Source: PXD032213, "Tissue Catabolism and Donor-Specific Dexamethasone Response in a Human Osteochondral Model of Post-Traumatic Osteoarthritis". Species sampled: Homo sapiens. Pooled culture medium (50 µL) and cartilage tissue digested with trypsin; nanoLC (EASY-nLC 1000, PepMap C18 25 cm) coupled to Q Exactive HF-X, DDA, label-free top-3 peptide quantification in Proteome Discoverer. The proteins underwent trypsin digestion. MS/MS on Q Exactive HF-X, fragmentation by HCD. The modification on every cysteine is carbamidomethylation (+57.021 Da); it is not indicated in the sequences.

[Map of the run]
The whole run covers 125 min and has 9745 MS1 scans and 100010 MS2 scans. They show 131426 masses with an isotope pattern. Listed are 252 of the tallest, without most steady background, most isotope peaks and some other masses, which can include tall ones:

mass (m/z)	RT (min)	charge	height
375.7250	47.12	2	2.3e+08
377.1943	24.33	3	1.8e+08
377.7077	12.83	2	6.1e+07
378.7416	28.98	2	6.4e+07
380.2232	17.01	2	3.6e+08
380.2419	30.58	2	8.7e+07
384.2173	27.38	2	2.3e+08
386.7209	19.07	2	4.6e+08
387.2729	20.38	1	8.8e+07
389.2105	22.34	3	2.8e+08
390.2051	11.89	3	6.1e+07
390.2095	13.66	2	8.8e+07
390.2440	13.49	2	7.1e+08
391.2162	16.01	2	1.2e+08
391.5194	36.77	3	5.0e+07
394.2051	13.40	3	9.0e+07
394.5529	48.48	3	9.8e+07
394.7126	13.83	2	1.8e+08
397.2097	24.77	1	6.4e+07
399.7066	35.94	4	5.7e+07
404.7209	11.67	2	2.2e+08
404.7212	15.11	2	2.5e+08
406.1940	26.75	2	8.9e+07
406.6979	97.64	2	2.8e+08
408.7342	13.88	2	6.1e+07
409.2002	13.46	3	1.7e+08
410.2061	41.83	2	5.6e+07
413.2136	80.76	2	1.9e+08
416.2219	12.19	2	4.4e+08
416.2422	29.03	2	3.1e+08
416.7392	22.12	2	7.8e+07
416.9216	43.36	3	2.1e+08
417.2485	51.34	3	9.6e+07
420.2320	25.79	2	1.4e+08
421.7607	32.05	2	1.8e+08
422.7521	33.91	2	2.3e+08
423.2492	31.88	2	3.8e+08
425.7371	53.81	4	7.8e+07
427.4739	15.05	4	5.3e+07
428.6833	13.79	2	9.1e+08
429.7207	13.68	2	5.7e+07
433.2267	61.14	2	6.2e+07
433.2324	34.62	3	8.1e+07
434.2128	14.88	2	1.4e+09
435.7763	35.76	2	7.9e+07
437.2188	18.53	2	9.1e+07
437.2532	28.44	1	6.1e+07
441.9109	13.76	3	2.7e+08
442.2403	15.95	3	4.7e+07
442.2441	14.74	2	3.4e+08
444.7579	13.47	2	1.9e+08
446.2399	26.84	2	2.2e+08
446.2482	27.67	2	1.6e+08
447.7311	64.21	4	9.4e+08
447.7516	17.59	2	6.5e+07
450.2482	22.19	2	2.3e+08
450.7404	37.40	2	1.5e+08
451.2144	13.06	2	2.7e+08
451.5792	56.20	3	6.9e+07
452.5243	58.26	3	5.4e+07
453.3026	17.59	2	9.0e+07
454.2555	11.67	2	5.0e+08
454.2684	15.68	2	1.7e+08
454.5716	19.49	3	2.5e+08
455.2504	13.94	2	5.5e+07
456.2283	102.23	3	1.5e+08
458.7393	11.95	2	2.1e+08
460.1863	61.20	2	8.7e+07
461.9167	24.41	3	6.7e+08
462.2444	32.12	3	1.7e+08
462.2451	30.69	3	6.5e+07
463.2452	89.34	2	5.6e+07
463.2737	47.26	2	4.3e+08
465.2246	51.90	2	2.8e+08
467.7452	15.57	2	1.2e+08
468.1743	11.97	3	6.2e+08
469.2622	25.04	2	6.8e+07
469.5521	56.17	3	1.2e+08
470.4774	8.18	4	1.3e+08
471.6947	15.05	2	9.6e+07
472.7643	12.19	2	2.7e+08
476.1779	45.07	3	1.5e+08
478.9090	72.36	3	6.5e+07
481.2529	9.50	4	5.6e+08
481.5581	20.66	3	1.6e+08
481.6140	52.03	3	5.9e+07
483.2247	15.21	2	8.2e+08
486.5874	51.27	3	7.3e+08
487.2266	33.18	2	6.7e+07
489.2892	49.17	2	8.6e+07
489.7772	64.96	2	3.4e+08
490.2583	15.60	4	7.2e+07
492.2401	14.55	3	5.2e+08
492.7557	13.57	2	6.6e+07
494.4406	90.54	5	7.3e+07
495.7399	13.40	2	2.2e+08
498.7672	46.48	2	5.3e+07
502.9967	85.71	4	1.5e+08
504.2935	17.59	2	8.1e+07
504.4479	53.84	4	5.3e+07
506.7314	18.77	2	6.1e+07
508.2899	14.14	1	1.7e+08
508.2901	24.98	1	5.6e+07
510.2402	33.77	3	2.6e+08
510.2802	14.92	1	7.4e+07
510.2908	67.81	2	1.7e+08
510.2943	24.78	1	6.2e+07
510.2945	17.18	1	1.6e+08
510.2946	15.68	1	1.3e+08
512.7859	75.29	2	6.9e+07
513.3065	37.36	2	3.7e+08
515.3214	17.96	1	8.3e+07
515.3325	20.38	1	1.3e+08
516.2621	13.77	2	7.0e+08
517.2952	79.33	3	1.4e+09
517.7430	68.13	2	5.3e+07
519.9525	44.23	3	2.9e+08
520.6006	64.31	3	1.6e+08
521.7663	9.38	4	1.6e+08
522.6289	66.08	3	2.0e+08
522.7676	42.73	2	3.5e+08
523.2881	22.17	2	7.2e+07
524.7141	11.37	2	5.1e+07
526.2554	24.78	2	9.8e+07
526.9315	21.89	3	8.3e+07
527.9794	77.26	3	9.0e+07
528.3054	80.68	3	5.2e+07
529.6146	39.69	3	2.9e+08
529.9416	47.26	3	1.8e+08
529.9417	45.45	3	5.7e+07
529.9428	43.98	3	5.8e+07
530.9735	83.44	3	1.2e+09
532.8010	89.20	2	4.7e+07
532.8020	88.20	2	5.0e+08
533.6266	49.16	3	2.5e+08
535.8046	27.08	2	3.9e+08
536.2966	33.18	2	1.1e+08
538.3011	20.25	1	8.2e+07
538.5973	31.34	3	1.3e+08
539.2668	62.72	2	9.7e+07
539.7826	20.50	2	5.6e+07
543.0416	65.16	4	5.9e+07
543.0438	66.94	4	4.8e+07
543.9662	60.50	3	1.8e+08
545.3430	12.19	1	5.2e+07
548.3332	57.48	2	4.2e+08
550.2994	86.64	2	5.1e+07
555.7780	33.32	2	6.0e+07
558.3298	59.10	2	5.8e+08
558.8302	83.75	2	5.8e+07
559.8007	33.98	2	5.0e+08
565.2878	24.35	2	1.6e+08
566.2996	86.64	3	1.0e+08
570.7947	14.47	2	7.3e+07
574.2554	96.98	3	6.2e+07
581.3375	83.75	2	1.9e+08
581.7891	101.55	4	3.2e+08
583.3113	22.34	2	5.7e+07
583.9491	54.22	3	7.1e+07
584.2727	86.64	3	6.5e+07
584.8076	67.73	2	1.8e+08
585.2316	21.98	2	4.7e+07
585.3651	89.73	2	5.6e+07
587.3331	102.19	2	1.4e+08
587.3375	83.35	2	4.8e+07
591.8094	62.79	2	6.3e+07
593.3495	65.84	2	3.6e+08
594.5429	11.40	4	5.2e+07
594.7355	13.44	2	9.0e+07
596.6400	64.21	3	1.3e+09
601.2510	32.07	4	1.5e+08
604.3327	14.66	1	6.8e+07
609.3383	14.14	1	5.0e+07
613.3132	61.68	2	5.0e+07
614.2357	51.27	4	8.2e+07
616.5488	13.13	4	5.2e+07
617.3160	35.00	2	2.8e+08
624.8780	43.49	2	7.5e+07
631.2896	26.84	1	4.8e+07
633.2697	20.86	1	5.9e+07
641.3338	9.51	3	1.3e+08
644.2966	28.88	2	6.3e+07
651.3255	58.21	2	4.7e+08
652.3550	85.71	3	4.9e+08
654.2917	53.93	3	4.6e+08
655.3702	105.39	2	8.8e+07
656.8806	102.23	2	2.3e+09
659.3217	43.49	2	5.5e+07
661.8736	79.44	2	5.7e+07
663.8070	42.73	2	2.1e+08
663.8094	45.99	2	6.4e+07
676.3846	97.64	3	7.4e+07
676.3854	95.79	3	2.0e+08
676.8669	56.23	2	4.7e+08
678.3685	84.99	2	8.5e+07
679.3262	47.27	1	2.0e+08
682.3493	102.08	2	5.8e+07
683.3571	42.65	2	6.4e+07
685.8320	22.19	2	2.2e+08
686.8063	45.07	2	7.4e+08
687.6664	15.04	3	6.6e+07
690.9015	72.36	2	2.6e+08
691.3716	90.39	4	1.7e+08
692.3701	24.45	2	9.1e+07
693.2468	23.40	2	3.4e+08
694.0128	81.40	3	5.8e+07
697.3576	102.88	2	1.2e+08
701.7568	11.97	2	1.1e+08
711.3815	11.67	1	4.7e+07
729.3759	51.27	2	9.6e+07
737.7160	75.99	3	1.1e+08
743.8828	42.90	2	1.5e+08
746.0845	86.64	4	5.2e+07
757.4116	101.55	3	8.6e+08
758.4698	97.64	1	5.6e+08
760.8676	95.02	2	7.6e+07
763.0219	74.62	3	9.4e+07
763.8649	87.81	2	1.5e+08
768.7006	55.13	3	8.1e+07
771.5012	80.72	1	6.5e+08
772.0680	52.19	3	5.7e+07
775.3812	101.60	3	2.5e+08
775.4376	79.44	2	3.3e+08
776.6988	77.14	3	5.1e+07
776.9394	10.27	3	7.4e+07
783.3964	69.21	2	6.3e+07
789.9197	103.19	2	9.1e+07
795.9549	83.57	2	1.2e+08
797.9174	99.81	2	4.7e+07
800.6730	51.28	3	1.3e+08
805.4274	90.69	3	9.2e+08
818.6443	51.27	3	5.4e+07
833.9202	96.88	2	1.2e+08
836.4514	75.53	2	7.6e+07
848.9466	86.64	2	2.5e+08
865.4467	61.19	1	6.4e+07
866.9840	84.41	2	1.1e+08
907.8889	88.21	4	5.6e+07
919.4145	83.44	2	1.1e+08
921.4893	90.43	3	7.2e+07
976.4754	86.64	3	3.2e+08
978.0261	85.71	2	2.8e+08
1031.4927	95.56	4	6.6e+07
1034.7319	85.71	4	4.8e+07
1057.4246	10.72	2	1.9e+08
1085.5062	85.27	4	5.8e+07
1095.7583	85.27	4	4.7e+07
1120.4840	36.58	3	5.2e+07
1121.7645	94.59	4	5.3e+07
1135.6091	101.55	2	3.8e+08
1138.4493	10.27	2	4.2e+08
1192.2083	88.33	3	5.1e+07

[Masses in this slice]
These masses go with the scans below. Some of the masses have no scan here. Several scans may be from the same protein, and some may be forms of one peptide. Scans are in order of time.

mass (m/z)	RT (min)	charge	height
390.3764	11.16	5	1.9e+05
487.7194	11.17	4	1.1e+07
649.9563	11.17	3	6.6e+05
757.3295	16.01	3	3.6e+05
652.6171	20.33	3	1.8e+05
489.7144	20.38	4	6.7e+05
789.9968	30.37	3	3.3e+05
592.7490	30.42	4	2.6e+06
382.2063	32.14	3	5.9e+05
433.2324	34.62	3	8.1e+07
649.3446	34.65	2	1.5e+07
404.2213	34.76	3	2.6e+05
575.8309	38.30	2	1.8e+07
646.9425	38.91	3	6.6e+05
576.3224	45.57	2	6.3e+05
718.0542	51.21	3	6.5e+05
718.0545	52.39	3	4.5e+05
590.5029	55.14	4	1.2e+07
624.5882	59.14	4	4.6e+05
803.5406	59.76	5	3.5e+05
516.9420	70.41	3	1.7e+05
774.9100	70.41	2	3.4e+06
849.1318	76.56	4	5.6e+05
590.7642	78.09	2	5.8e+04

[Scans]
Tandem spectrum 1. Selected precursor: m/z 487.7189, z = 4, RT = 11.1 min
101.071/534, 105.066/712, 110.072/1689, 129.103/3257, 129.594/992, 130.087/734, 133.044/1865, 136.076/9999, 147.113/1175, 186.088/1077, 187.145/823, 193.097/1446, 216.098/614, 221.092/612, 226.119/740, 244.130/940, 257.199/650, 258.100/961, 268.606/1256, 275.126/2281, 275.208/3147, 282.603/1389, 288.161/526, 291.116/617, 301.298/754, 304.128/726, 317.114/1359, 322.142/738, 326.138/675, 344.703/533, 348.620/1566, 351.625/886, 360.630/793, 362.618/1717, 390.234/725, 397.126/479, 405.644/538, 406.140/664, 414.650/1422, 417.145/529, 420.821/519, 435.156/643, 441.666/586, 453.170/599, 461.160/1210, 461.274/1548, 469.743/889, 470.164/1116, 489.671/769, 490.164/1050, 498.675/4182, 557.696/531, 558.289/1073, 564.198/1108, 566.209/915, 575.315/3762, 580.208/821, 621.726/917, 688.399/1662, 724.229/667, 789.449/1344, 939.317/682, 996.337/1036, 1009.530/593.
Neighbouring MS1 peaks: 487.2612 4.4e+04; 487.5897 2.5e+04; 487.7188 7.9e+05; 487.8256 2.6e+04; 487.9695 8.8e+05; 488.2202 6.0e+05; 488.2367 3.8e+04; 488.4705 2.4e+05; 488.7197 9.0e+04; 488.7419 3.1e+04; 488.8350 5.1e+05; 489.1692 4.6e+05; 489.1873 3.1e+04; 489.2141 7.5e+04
Possible sequences:
- HHCECSQGYTLNADKK | secure, 99%
From: Matrilin-3 (MATN3, O15232)
Peak identities: 147.113 = y1; 275.208 = y2; 390.234 = y3; 461.274 = y4; 575.315 = y5; 288.161 = y5^2+; 688.399 = y6; 344.703 = y6^2+; 789.449 = y7; 1009.530 = y9; 275.126 = b2; 435.156 = b3; 564.198 = b4; 282.603 = b4^2+; 724.229 = b5; 362.618 = b5^2+; 939.317 = b7; 470.164 = b7^2+; 996.337 = b8; 498.675 = b8^2+; 580.208 = b9^2+; 420.821 = b10^3+; 129.103 = y1-18; 130.087 = y1-17; 257.199 = y2-18; 129.594 = y2-17^2+; 558.289 = y5-17; 417.145 = b3-18; 397.126 = b6-18^2+; 461.160 = b7-18^2+; 489.671 = b8-18^2+; 490.164 = b8-17^2+; 621.726 = b10-18^2+; 186.088 = int(QG); 193.097 = int(GY-28); 216.098 = int(SQ); 221.092 = int(GY); 244.130 = int(DK); 304.128 = int(GYT-18); 322.142 = int(GYT); 101.071 = imm(Q); 110.072 = imm(H); 133.044 = imm(C(cam)); 136.076 = imm(Y)

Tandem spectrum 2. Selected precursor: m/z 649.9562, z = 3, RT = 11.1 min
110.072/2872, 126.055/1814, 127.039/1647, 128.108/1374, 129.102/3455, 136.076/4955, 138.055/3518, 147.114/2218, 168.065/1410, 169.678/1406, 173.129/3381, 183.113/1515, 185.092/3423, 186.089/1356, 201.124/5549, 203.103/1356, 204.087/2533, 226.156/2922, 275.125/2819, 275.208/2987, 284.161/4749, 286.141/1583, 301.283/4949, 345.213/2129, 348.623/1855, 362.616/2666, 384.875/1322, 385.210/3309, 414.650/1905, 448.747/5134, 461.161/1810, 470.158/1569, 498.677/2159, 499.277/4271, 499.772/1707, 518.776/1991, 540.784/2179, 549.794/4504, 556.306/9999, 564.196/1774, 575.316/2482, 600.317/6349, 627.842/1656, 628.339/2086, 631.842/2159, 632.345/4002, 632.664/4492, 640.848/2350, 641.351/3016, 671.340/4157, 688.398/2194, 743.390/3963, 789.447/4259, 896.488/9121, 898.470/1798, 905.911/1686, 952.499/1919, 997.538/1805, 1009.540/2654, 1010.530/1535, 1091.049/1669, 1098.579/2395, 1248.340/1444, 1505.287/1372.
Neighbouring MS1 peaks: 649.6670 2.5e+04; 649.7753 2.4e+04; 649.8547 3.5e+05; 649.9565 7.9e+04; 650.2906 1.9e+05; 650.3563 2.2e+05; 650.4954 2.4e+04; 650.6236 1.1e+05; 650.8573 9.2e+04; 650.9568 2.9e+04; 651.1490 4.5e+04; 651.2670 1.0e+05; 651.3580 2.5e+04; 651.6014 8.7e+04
Same neutral mass as scan 1, in a different charge state and at about the same time. Shared peaks include scan 1's b7^2+, b8^2+, y1, y2, y5, y6, y7 and y9.
Possible sequences:
- HHCECSQGYTLNADKK | secure, 99%
From: Matrilin-3 (MATN3, O15232)
Peak identities: 147.114 = y1; 275.208 = y2; 575.316 = y5; 688.398 = y6; 789.447 = y7; 952.499 = y8; 1009.540 = y9; 905.911 = y15^2+; 275.125 = b2; 564.196 = b4; 362.616 = b5^2+; 470.158 = b7^2+; 498.677 = b8^2+; 129.102 = y1-18; 461.161 = b7-18^2+; 110.072 = imm(H); 136.076 = imm(Y)

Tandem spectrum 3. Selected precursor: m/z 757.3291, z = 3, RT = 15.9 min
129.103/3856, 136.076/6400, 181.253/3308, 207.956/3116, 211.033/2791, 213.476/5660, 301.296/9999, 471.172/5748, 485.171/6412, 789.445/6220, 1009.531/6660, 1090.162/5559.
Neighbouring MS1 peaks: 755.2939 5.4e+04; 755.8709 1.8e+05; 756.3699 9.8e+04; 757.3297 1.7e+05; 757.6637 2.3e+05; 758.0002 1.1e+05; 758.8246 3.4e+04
Possible sequences:
- TGSHHCECYEGYTLNADKK | uncertain, 60%
From: Matrilin-3 (MATN3, O15232), if the peptide is right
Peak identities: 789.445 = y7; 1009.531 = y9; 485.171 = b8^2+; 129.103 = y1-18; 136.076 = imm(Y)

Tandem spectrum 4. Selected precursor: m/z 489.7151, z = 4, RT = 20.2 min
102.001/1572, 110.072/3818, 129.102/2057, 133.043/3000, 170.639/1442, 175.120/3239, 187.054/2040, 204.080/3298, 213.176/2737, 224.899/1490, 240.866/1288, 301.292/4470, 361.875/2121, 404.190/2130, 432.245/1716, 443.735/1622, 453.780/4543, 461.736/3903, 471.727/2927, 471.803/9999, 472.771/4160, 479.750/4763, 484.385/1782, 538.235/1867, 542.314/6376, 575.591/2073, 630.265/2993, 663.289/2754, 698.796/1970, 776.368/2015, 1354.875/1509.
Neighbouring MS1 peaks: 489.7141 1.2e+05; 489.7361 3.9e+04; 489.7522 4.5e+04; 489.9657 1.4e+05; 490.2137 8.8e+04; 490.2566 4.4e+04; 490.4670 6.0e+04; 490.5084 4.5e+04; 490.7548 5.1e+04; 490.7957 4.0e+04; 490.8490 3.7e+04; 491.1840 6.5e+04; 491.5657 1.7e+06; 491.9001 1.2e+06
Possible sequences:
- CALNTHGCEHICVNDR | probable, 90%
From: Matrilin-3 (MATN3, O15232)
Peak identities: 175.120 = y1; 404.190 = y3; 663.289 = y5; 776.368 = y6; 630.265 = y10^2+; 698.796 = y11^2+; 575.591 = y14^3+; 133.043 = a1; 204.080 = a2; 110.072 = imm(H)

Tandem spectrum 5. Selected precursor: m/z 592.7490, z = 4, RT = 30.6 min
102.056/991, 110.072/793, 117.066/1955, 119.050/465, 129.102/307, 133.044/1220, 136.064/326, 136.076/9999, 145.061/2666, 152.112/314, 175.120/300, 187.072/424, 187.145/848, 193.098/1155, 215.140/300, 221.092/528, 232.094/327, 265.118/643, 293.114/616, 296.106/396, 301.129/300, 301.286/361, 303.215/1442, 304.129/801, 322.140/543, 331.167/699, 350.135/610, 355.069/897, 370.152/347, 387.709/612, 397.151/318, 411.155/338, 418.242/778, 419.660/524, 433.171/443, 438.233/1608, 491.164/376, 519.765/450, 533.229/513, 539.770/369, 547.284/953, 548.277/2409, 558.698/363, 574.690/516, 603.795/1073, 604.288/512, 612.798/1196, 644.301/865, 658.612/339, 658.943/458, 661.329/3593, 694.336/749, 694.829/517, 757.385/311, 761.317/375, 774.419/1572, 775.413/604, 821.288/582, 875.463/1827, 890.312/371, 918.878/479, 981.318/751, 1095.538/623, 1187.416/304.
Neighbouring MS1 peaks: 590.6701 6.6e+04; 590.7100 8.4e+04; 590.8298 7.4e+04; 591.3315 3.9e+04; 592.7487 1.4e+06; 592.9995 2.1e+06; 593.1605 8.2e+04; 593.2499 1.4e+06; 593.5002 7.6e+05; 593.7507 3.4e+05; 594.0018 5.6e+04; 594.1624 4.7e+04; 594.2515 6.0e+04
Possible sequences:
- SGSYHCECYEGYTLNEDRK | secure, 99%
From: Matrilin-3 (MATN3, O15232)
Peak identities: 303.215 = y2; 152.112 = y2^2+; 418.242 = y3; 547.284 = y4; 661.329 = y5; 331.167 = y5^2+; 774.419 = y6; 387.709 = y6^2+; 875.463 = y7; 438.233 = y7^2+; 519.765 = y8^2+; 1095.538 = y9; 548.277 = y9^2+; 612.798 = y10^2+; 694.336 = y11^2+; 918.878 = y14^2+; 658.612 = y15^3+; 145.061 = b2; 232.094 = b3; 821.288 = b7; 411.155 = b7^2+; 981.318 = b8; 491.164 = b8^2+; 129.102 = y1-18; 644.301 = y5-17; 757.385 = y6-17; 539.770 = y9-17^2+; 603.795 = y10-18^2+; 604.288 = y10-17^2+; 117.066 = a2; 187.072 = int(EG); 187.145 = int(TL-28); 193.098 = int(GY-28); 215.140 = int(TL); 221.092 = int(GY); 265.118 = int(YT); 293.114 = int(YE); 301.129 = int(YH); 304.129 = int(GYT-18); 322.140 = int(GYT); 350.135 = int(YEG); 102.056 = imm(E); 110.072 = imm(H); 133.044 = imm(C(cam)); 136.076 = imm(Y); 658.943 = y15^3+ isotope

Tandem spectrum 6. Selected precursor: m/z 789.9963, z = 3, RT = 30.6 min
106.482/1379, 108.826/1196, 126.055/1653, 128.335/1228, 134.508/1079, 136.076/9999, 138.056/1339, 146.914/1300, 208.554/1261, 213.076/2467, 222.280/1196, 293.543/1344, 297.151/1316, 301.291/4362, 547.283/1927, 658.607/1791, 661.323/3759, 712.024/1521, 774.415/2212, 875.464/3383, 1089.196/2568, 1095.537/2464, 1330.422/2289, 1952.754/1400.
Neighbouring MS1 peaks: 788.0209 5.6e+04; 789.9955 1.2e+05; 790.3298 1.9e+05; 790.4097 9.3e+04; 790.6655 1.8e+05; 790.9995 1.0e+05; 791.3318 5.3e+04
Same neutral mass as scan 5, in a different charge state and at about the same time. The peaks in common include that scan's y4, y5, y6, y7 and y9.
Possible sequences:
- SGSYHCECYEGYTLNEDRK | probable, 90%
From: Matrilin-3 (MATN3, O15232)
Peak identities: 547.283 = y4; 661.323 = y5; 774.415 = y6; 875.464 = y7; 1095.537 = y9; 1330.422 = b11; 136.076 = imm(Y)

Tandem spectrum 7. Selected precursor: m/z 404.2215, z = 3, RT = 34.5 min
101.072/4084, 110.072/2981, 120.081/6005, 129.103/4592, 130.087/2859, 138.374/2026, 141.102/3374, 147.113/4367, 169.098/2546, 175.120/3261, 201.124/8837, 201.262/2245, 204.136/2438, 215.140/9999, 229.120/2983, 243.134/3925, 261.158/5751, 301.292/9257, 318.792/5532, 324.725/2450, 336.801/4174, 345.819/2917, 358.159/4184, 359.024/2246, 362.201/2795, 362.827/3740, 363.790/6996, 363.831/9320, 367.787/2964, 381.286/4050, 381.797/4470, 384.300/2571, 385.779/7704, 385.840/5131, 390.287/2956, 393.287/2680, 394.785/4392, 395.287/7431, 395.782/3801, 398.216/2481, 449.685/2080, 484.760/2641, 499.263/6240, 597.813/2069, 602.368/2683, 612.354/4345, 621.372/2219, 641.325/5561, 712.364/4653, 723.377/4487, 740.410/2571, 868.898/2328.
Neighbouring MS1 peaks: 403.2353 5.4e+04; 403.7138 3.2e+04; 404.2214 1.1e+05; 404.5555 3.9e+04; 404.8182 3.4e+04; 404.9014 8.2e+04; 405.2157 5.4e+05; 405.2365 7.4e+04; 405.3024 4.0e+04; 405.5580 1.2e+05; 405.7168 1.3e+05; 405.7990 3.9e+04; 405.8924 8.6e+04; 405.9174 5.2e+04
Possible sequences:
- LEDLQLTHNK | secure, 99%
From: Lumican (LUM, P51884)
Peak identities: 147.113 = y1; 261.158 = y2; 398.216 = y3; 499.263 = y4; 612.354 = y5; 740.410 = y6; 484.760 = y8^2+; 243.134 = b2; 358.159 = b3; 129.103 = y1-18; 130.087 = y1-17; 723.377 = y6-17; 215.140 = a2; 101.072 = imm(Q); 110.072 = imm(H)

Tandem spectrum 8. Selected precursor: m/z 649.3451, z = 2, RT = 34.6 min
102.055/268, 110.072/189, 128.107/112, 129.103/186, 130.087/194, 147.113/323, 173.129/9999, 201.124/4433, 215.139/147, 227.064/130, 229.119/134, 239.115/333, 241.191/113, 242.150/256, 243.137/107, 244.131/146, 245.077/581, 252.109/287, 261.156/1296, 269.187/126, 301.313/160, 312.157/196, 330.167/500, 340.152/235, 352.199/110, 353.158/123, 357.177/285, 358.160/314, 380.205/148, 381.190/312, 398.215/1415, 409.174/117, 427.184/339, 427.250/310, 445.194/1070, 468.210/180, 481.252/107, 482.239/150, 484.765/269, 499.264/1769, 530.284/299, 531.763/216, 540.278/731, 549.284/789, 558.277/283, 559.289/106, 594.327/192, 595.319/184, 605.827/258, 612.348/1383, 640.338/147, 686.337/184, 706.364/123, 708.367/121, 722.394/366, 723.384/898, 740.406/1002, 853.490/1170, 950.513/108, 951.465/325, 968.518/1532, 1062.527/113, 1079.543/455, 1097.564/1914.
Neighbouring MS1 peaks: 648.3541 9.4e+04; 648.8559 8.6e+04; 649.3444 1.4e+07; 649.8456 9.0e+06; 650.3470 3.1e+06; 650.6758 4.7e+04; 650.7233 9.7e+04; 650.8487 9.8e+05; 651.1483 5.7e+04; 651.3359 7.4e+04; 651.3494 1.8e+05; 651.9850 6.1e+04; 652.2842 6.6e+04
Relative to scan 7, the neutral mass is about 87.03 Da heavier. Recurring here: that scan's y1, y2, y3, y4, y5, y6 and y8^2+. Moved by the same mass: that scan's b2 to 330.167 (b3 here), b3 to 445.194 (b4 here).
Possible sequences:
- SLEDLQLTHNK | secure, 99%
From: Lumican (LUM, P51884)
Peak identities: 147.113 = y1; 261.156 = y2; 398.215 = y3; 499.264 = y4; 612.348 = y5; 740.406 = y6; 853.490 = y7; 427.250 = y7^2+; 968.518 = y8; 484.765 = y8^2+; 1097.564 = y9; 549.284 = y9^2+; 605.827 = y10^2+; 201.124 = b2; 330.167 = b3; 445.194 = b4; 558.277 = b5; 686.337 = b6; 129.103 = y1-18; 130.087 = y1-17; 244.131 = y2-17; 380.205 = y3-18; 381.190 = y3-17; 481.252 = y4-18; 482.239 = y4-17; 595.319 = y5-17; 722.394 = y6-18; 723.384 = y6-17; 950.513 = y8-18; 1079.543 = y9-18; 540.278 = y9-18^2+; 312.157 = b3-18; 427.184 = b4-18; 173.129 = a2; 530.284 = a5; 640.338 = prec-18^2+; 215.139 = int(LT); 229.119 = int(DL); 239.115 = int(TH); 242.150 = int(LQ); 245.077 = int(ED); 252.109 = int(HN); 340.152 = int(LED-18); 352.199 = int(LTH); 353.158 = int(THN); 357.177 = int(DLQ); 358.160 = int(LED); 102.055 = imm(E); 110.072 = imm(H)

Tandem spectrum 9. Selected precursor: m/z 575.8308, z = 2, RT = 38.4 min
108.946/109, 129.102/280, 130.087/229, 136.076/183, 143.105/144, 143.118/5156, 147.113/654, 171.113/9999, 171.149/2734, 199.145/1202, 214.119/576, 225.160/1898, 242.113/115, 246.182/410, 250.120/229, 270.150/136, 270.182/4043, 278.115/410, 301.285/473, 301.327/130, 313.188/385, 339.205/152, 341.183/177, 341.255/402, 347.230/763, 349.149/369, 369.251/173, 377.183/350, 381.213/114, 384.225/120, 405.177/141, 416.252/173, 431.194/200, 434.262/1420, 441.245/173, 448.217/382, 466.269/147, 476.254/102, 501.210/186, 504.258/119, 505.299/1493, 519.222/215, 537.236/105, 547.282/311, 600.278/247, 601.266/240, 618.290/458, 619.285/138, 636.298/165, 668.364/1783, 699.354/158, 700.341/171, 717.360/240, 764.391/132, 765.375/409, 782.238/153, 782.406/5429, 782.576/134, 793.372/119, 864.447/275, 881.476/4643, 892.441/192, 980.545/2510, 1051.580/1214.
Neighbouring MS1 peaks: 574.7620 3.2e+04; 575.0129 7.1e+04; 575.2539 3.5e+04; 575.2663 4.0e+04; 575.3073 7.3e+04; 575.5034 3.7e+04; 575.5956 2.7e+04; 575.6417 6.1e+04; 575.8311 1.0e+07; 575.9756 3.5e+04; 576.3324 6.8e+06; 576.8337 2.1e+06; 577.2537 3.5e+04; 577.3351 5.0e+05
Possible sequences:
- VAVVNYASTVK | secure, 99%
From: Matrilin-3 (MATN3, O15232)
Peak identities: 147.113 = y1; 246.182 = y2; 347.230 = y3; 434.262 = y4; 505.299 = y5; 668.364 = y6; 782.406 = y7; 881.476 = y8; 441.245 = y8^2+; 980.545 = y9; 1051.580 = y10; 171.113 = b2; 270.182 = b3; 369.251 = b4; 129.102 = y1-18; 130.087 = y1-17; 416.252 = y4-18; 764.391 = y7-18; 765.375 = y7-17; 864.447 = y8-17; 466.269 = b5-17; 143.118 = a2; 341.255 = a4; 171.149 = int(VV-28); 199.145 = int(VV); 214.119 = int(VN); 250.120 = int(NY-28); 278.115 = int(NY); 313.188 = int(VVN); 349.149 = int(NYA); 377.183 = int(VNY); 384.225 = int(AVVN); 448.217 = int(VNYA); 476.254 = int(VVNY); 136.076 = imm(Y)

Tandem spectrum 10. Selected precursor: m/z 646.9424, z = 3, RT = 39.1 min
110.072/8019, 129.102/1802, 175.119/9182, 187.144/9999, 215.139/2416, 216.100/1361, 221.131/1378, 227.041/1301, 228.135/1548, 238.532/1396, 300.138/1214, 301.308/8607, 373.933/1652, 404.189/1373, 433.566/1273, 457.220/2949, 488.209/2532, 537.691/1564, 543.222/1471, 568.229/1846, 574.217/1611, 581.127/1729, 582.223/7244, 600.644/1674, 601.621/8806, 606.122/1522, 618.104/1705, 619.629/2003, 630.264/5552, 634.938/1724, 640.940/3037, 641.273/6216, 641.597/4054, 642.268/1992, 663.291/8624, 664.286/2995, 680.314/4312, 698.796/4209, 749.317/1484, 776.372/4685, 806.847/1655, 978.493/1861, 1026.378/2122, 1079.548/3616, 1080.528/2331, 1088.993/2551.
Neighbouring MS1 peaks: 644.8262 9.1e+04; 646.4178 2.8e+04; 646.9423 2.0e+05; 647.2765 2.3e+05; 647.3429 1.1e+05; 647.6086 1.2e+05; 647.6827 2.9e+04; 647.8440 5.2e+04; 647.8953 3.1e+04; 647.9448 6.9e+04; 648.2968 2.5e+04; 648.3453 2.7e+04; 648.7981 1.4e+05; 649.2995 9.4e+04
Relative to scan 4, this peptide measures about 17.03 Da lighter. Shared peaks include that scan's y1, y3, y5, y6, y10^2+ and y11^2+.
Possible sequences:
- CALN(-17.03)THGCEHICVNDR | favoured, 70%
From: Matrilin-3 (MATN3, O15232), if the peptide is right
Peak identities: 175.119 = y1; 404.189 = y3; 663.291 = y5; 776.372 = y6; 457.220 = y7^2+; 630.264 = y10^2+; 698.796 = y11^2+; 749.317 = y12^2+; 543.222 = b5; 1026.378 = b9; 582.223 = b10^2+; 640.940 = prec-18^3+; 110.072 = imm(H); 641.273 = prec-18^3+ isotope

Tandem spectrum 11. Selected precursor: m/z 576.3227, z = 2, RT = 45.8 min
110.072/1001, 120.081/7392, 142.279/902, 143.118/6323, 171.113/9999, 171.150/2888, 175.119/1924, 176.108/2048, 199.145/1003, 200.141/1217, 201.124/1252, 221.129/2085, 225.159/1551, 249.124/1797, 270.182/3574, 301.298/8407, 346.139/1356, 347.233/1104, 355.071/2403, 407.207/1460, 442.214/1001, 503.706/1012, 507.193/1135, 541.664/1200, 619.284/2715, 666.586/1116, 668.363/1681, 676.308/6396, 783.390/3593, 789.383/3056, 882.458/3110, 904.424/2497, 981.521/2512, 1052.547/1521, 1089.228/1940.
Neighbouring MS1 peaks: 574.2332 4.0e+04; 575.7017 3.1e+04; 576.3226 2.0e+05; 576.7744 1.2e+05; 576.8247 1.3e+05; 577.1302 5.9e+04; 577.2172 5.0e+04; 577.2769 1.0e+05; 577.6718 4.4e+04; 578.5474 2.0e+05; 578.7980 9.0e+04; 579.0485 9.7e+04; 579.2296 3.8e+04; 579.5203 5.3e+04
Relative to scan 9, this peptide measures about 0.98 Da heavier. The peaks in common include scan 9's b2, b3, y3 and y6. Shifted by that mass: scan 9's y7 to 783.390, y8 to 882.458, y9 to 981.521.
Possible sequences:
- VAVVN(+0.98)YASTVK | secure, 99%
From: Matrilin-3 (MATN3, O15232)
Peak identities: 347.233 = y3; 668.363 = y6; 783.390 = y7; 882.458 = y8; 981.521 = y9; 171.113 = b2; 270.182 = b3; 143.118 = a2

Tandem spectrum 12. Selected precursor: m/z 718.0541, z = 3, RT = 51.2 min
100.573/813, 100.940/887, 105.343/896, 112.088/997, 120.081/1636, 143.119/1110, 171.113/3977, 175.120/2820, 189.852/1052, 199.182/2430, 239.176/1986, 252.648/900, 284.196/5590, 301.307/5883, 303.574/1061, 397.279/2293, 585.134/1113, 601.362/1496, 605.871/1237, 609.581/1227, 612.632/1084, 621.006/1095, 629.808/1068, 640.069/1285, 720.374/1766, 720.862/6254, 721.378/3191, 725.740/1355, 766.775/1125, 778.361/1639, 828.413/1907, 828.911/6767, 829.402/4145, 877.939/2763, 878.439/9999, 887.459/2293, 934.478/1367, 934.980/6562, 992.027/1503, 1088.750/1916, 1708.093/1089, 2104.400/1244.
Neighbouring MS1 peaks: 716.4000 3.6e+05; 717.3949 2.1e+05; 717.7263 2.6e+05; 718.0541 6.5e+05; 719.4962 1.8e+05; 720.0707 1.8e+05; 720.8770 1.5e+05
Possible sequences:
- VAIIVTDGRPQDQVN(+0.98)EVAAR | favoured, 70%
- VAIIVTDGRPQDQ(+0.98)VNEVAAR | outside chance, 20%
The peaks do not settle the modification site.
From: Matrilin-3 (MATN3, O15232)
Peak identities under the best match: 175.120 = y1; 887.459 = y8; 720.862 = y13^2+; 778.361 = y14^2+; 828.911 = y15^2+; 878.439 = y16^2+; 934.980 = y17^2+; 171.113 = b2; 284.196 = b3; 397.279 = b4; 143.119 = a2; 112.088 = imm(R-17)

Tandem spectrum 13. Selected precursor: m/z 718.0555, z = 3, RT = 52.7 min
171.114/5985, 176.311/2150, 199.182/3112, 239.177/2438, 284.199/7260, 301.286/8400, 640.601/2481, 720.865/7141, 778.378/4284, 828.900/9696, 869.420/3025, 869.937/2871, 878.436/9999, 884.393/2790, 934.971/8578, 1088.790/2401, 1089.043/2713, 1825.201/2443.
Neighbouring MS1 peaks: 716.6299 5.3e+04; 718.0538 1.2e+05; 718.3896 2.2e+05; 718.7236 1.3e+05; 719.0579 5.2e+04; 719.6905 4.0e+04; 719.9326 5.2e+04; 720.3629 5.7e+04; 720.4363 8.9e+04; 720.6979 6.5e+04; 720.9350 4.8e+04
Possible sequences:
- VAIIVTDGRPQDQVN(+0.98)EVAAR | favoured, 65%
- VAIIVTDGRPQ(+0.98)DQVNEVAAR | outside chance, 10%
- VAIIVTDGRPQDQ(+0.98)VNEVAAR | outside chance, 10%
The peaks do not settle the modification site.
From: Matrilin-3 (MATN3, O15232)
Peak identities under the best match: 720.865 = y13^2+; 778.378 = y14^2+; 828.900 = y15^2+; 878.436 = y16^2+; 934.971 = y17^2+; 171.114 = b2; 284.199 = b3; 869.420 = y16-18^2+

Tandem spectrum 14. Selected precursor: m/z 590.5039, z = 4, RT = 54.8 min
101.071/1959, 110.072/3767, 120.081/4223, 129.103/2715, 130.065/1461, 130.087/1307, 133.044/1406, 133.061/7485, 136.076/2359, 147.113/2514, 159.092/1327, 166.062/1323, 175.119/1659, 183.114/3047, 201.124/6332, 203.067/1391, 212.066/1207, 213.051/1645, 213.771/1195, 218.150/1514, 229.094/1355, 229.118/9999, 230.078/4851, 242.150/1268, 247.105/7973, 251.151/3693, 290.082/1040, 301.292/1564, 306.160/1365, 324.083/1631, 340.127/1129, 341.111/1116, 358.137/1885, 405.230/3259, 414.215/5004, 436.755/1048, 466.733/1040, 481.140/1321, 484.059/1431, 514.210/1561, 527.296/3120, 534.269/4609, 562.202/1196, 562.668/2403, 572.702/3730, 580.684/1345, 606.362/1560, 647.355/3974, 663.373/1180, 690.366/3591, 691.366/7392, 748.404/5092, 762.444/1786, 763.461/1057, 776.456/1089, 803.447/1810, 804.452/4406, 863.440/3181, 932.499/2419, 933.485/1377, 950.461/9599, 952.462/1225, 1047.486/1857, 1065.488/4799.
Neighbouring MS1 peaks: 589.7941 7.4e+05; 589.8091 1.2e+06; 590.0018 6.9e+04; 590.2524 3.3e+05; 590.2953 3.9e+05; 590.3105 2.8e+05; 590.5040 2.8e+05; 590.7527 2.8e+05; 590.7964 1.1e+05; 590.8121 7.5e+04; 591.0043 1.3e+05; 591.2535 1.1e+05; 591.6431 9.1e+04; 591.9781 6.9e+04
Possible sequences:
- LDPEEEDDSFN(+0.98)NYEVQSEAK | outside chance, 25%
- LDPEEEDDSFNN(+0.98)YEVQSEAK | outside chance, 20%
- LDPEEEDDSFNNYEVQSEAK selected as M+1 | outside chance, 10%
- LDPEEEDDSFNNYEVQ(+0.98)SEAK | outside chance, 5%
A deamidated peptide is hard to tell from a heavier isotope of the unmodified one.
From: Calcineurin-binding protein cabin-1 (CABIN1, Q9Y6J0), if the peptide is right
Peak identities under the best match: 147.113 = y1; 218.150 = y2; 229.118 = b2; 129.103 = y1-18; 130.087 = y1-17; 201.124 = a2; 101.071 = imm(Q); 120.081 = imm(F); 136.076 = imm(Y)

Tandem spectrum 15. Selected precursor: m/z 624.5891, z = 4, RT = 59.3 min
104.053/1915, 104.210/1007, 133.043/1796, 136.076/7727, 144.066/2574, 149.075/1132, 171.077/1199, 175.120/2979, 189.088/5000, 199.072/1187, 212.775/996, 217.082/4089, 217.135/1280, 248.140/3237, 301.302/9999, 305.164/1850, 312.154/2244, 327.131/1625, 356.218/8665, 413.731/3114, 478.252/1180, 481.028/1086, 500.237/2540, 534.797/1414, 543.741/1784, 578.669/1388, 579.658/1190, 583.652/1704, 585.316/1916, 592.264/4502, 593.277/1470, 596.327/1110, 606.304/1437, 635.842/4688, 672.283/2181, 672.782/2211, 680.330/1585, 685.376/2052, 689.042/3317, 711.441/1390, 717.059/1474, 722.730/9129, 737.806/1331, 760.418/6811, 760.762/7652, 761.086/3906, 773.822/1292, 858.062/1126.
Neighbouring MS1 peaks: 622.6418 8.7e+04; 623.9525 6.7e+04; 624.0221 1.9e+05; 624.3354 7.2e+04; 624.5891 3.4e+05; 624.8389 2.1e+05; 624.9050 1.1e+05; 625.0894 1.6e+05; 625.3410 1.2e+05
Possible sequences: unassigned

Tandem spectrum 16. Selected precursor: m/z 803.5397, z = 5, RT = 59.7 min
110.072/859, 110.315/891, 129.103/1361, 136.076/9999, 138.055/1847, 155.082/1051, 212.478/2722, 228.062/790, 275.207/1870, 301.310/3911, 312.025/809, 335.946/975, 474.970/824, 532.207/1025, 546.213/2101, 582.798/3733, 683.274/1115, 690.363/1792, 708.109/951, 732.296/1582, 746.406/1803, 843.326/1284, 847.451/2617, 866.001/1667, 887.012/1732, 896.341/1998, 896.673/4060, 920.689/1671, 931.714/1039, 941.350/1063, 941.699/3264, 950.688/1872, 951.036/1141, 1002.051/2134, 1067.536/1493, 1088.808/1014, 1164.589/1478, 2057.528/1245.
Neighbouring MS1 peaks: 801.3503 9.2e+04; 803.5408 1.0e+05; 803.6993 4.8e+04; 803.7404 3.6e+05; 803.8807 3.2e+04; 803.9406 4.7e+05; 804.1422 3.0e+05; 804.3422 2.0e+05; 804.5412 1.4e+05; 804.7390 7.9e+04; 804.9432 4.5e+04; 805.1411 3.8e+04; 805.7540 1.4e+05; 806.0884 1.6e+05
Possible sequences:
- CALGSHGCQ(-17.03)HICVSDGAASYHCDCYPGYTLNEDKK | outside chance, 35%
From: Matrilin-3 (MATN3, O15232), if the peptide is right
Peak identities: 275.207 = y2; 746.406 = y6; 847.451 = y7; 1067.536 = y9; 1164.589 = y10; 582.798 = y10^2+; 843.326 = b8; 546.213 = b10^2+; 732.296 = b13^2+; 896.341 = b24^3+; 950.688 = b25^3+; 1002.051 = b27^3+; 129.103 = y1-18; 155.082 = int(PG); 110.072 = imm(H); 136.076 = imm(Y); 896.673 = b24^3+ isotope

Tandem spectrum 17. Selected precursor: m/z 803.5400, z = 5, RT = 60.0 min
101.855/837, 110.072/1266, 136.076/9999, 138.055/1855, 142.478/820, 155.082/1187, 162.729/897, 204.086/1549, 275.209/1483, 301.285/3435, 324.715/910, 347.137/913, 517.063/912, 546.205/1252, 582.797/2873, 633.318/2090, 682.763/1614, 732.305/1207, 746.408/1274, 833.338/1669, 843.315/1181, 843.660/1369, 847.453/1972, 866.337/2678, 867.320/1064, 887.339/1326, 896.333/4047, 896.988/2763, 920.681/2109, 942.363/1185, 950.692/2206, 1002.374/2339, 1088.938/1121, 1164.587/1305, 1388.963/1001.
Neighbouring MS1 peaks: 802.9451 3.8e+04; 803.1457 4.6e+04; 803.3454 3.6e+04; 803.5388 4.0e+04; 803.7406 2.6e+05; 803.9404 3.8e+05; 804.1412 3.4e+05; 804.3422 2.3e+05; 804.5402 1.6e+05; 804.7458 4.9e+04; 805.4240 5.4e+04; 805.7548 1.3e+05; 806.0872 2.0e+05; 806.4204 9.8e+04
Possible sequences:
- CALGSHGCQ(-17.03)HICVSDGAASYHCDCYPGYTLNEDKK | outside chance, 35%
From: Matrilin-3 (MATN3, O15232), if the peptide is right
Peak identities: 275.209 = y2; 633.318 = y5; 746.408 = y6; 847.453 = y7; 1164.587 = y10; 582.797 = y10^2+; 843.315 = b8; 546.205 = b10^2+; 682.763 = b12^2+; 732.305 = b13^2+; 833.338 = b15^2+; 896.333 = b24^3+; 950.692 = b25^3+; 155.082 = int(PG); 347.137 = int(CVS); 110.072 = imm(H); 136.076 = imm(Y)

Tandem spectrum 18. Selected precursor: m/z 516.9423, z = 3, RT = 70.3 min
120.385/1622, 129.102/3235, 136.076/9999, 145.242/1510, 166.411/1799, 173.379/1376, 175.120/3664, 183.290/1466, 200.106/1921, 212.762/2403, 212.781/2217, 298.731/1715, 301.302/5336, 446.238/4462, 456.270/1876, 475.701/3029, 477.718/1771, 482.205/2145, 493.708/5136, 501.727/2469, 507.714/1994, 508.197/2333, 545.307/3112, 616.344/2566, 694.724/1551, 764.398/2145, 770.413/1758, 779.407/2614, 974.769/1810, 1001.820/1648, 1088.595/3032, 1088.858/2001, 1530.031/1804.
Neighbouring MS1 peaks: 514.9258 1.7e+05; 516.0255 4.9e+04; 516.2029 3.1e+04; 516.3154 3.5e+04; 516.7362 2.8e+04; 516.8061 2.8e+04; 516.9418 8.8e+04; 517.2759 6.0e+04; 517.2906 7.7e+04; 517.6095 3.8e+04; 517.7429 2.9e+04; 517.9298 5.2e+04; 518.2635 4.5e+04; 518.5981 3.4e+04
Possible sequences:
- AQASGIELYAVGVDR | probable, 90%
From: Matrilin-3 (MATN3, O15232)
Peak identities: 175.120 = y1; 446.238 = y4; 545.307 = y5; 616.344 = y6; 779.407 = y7; 200.106 = b2; 770.413 = b8; 136.076 = imm(Y)

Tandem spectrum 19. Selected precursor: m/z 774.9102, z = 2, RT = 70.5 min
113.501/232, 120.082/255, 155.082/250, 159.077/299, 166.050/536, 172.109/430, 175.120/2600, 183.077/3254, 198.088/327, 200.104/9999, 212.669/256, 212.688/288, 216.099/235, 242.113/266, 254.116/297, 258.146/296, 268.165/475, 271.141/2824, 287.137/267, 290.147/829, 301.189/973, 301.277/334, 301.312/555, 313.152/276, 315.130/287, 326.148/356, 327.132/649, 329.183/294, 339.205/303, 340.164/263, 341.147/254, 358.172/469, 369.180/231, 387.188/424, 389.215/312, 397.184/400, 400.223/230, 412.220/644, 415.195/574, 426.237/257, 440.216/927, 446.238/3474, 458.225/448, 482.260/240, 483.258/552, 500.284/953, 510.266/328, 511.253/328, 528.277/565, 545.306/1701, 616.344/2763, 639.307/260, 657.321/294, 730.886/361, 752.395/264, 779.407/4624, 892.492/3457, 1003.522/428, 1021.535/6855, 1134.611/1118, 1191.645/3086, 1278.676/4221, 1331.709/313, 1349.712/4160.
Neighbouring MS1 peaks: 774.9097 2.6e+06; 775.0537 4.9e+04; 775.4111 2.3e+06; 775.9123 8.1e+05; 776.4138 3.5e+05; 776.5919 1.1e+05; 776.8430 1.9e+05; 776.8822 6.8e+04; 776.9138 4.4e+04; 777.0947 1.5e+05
Same neutral mass as scan 18, at another charge and at about the same time. The peaks in common include scan 18's b2, y1, y4, y5, y6 and y7.
Possible sequences:
- AQASGIELYAVGVDR | secure, 99%
From: Matrilin-3 (MATN3, O15232)
Peak identities: 175.120 = y1; 290.147 = y2; 389.215 = y3; 446.238 = y4; 545.306 = y5; 616.344 = y6; 779.407 = y7; 892.492 = y8; 1021.535 = y9; 1134.611 = y10; 1191.645 = y11; 1278.676 = y12; 1349.712 = y13; 200.104 = b2; 271.141 = b3; 358.172 = b4; 415.195 = b5; 528.277 = b6; 657.321 = b7; 1003.522 = y9-18; 1331.709 = y13-18; 183.077 = b2-17; 254.116 = b3-17; 340.164 = b4-18; 341.147 = b4-17; 397.184 = b5-18; 510.266 = b6-18; 511.253 = b6-17; 639.307 = b7-18; 752.395 = b8-18; 172.109 = a2; 500.284 = a6; 159.077 = int(AS); 198.088 = int(ASG-18); 216.099 = int(ASG); 258.146 = int(SGI); 287.137 = int(QAS); 329.183 = int(ASGI); 387.188 = int(SGIE)

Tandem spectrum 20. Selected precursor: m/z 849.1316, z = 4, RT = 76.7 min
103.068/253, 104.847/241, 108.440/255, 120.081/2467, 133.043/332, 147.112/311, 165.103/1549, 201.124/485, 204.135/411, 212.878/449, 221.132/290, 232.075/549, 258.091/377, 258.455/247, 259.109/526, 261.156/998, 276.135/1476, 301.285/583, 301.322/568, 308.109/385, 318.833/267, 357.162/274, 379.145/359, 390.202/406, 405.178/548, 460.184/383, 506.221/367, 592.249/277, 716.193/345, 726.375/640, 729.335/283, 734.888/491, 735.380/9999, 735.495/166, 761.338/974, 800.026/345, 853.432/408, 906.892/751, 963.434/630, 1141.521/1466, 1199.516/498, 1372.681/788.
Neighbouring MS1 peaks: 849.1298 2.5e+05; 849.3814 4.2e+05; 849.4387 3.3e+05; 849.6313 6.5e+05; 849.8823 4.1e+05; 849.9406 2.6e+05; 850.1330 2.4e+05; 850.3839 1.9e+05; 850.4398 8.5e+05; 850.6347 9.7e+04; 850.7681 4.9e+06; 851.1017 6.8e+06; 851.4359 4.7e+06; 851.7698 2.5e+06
Possible sequences:
- FQETFCALDPCVLGTHQCQHVCISDGEGK | probable, 90%
From: Matrilin-3 (MATN3, O15232)
Peak identities: 147.112 = y1; 204.135 = y2; 390.202 = y4; 592.249 = y6; 906.892 = y16^2+; 963.434 = y17^2+; 1141.521 = y20^2+; 761.338 = y20^3+; 276.135 = b2; 405.178 = b3; 506.221 = b4; 259.109 = b2-17; 357.162 = int(PCV); 379.145 = int(FCA); 460.184 = int(CALD); 120.081 = imm(F); 133.043 = imm(C(cam))

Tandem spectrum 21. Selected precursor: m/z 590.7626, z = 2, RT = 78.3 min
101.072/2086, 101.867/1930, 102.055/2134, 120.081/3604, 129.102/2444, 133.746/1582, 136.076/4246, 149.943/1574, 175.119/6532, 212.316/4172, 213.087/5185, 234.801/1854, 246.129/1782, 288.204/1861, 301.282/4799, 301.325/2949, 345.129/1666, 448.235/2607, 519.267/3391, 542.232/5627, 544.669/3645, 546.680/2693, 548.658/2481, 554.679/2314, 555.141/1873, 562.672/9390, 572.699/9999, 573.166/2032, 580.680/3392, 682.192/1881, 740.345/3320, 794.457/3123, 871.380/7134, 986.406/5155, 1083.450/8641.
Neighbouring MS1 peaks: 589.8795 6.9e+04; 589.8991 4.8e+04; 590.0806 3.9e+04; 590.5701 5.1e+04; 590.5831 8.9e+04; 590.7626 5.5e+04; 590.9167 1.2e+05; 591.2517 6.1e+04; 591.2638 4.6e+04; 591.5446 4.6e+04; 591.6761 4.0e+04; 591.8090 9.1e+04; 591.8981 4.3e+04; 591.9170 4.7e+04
Possible sequences:
- PPDMYECLR | secure, 99%
From: Lumican (LUM, P51884)
Peak identities: 175.119 = y1; 288.204 = y2; 448.235 = y3; 740.345 = y5; 871.380 = y6; 986.406 = y7; 1083.450 = y8; 542.232 = y8^2+; 102.055 = imm(E); 136.076 = imm(Y)

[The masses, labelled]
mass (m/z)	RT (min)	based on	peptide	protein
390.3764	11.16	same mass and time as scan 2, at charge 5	HHCECSQGYTLNADKK	MATN3
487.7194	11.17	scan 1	HHCECSQGYTLNADKK	MATN3
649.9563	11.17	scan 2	HHCECSQGYTLNADKK	MATN3
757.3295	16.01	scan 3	TGSHHCECYEGYTLNADKK (uncertain)	MATN3, if the peptide is right
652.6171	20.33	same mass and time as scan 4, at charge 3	CALNTHGCEHICVNDR	MATN3
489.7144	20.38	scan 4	CALNTHGCEHICVNDR	MATN3
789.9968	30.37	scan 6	SGSYHCECYEGYTLNEDRK	MATN3
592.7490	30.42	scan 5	SGSYHCECYEGYTLNEDRK	MATN3
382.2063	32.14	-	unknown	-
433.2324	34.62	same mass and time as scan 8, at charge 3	SLEDLQLTHNK	LUM
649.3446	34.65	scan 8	SLEDLQLTHNK	LUM
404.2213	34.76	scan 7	LEDLQLTHNK	LUM
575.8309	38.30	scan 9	VAVVNYASTVK	MATN3
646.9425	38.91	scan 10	CALN(-17.03)THGCEHICVNDR (uncertain)	MATN3, if the peptide is right
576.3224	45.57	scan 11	VAVVN(+0.98)YASTVK	MATN3
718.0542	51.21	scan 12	VAIIVTDGRPQDQVN(+0.98)EVAAR (site uncertain)	MATN3
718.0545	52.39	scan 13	VAIIVTDGRPQDQVN(+0.98)EVAAR (site uncertain)	MATN3
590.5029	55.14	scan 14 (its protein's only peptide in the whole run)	LDPEEEDDSFN(+0.98)NYEVQSEAK (only a guess)	CABIN1, if the peptide is right (rests on one peptide)
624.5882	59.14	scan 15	unknown	-
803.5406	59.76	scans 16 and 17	CALGSHGCQ(-17.03)HICVSDGAASYHCDCYPGYTLNEDKK (only a guess)	MATN3, if the peptide is right
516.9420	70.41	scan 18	AQASGIELYAVGVDR	MATN3
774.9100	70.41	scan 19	AQASGIELYAVGVDR	MATN3
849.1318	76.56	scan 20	FQETFCALDPCVLGTHQCQHVCISDGEGK	MATN3
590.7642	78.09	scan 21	PPDMYECLR	LUM

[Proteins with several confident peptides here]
- Scans 1, 2, 4, 5, 6, 9, 11, 12, 13, 18, 19 and 20: 7 peptides of Matrilin-3 (MATN3, O15232). These scans cover residues 122-132, 190-224, 258-302 and 310-344 of its 486 residues. Scans 3, 10, 16 and 17 may belong here too.
- Scans 7, 8 and 21: 3 peptides of Lumican (LUM, P51884). These scans cover residues 138-148 and 322-330 of its 338 residues.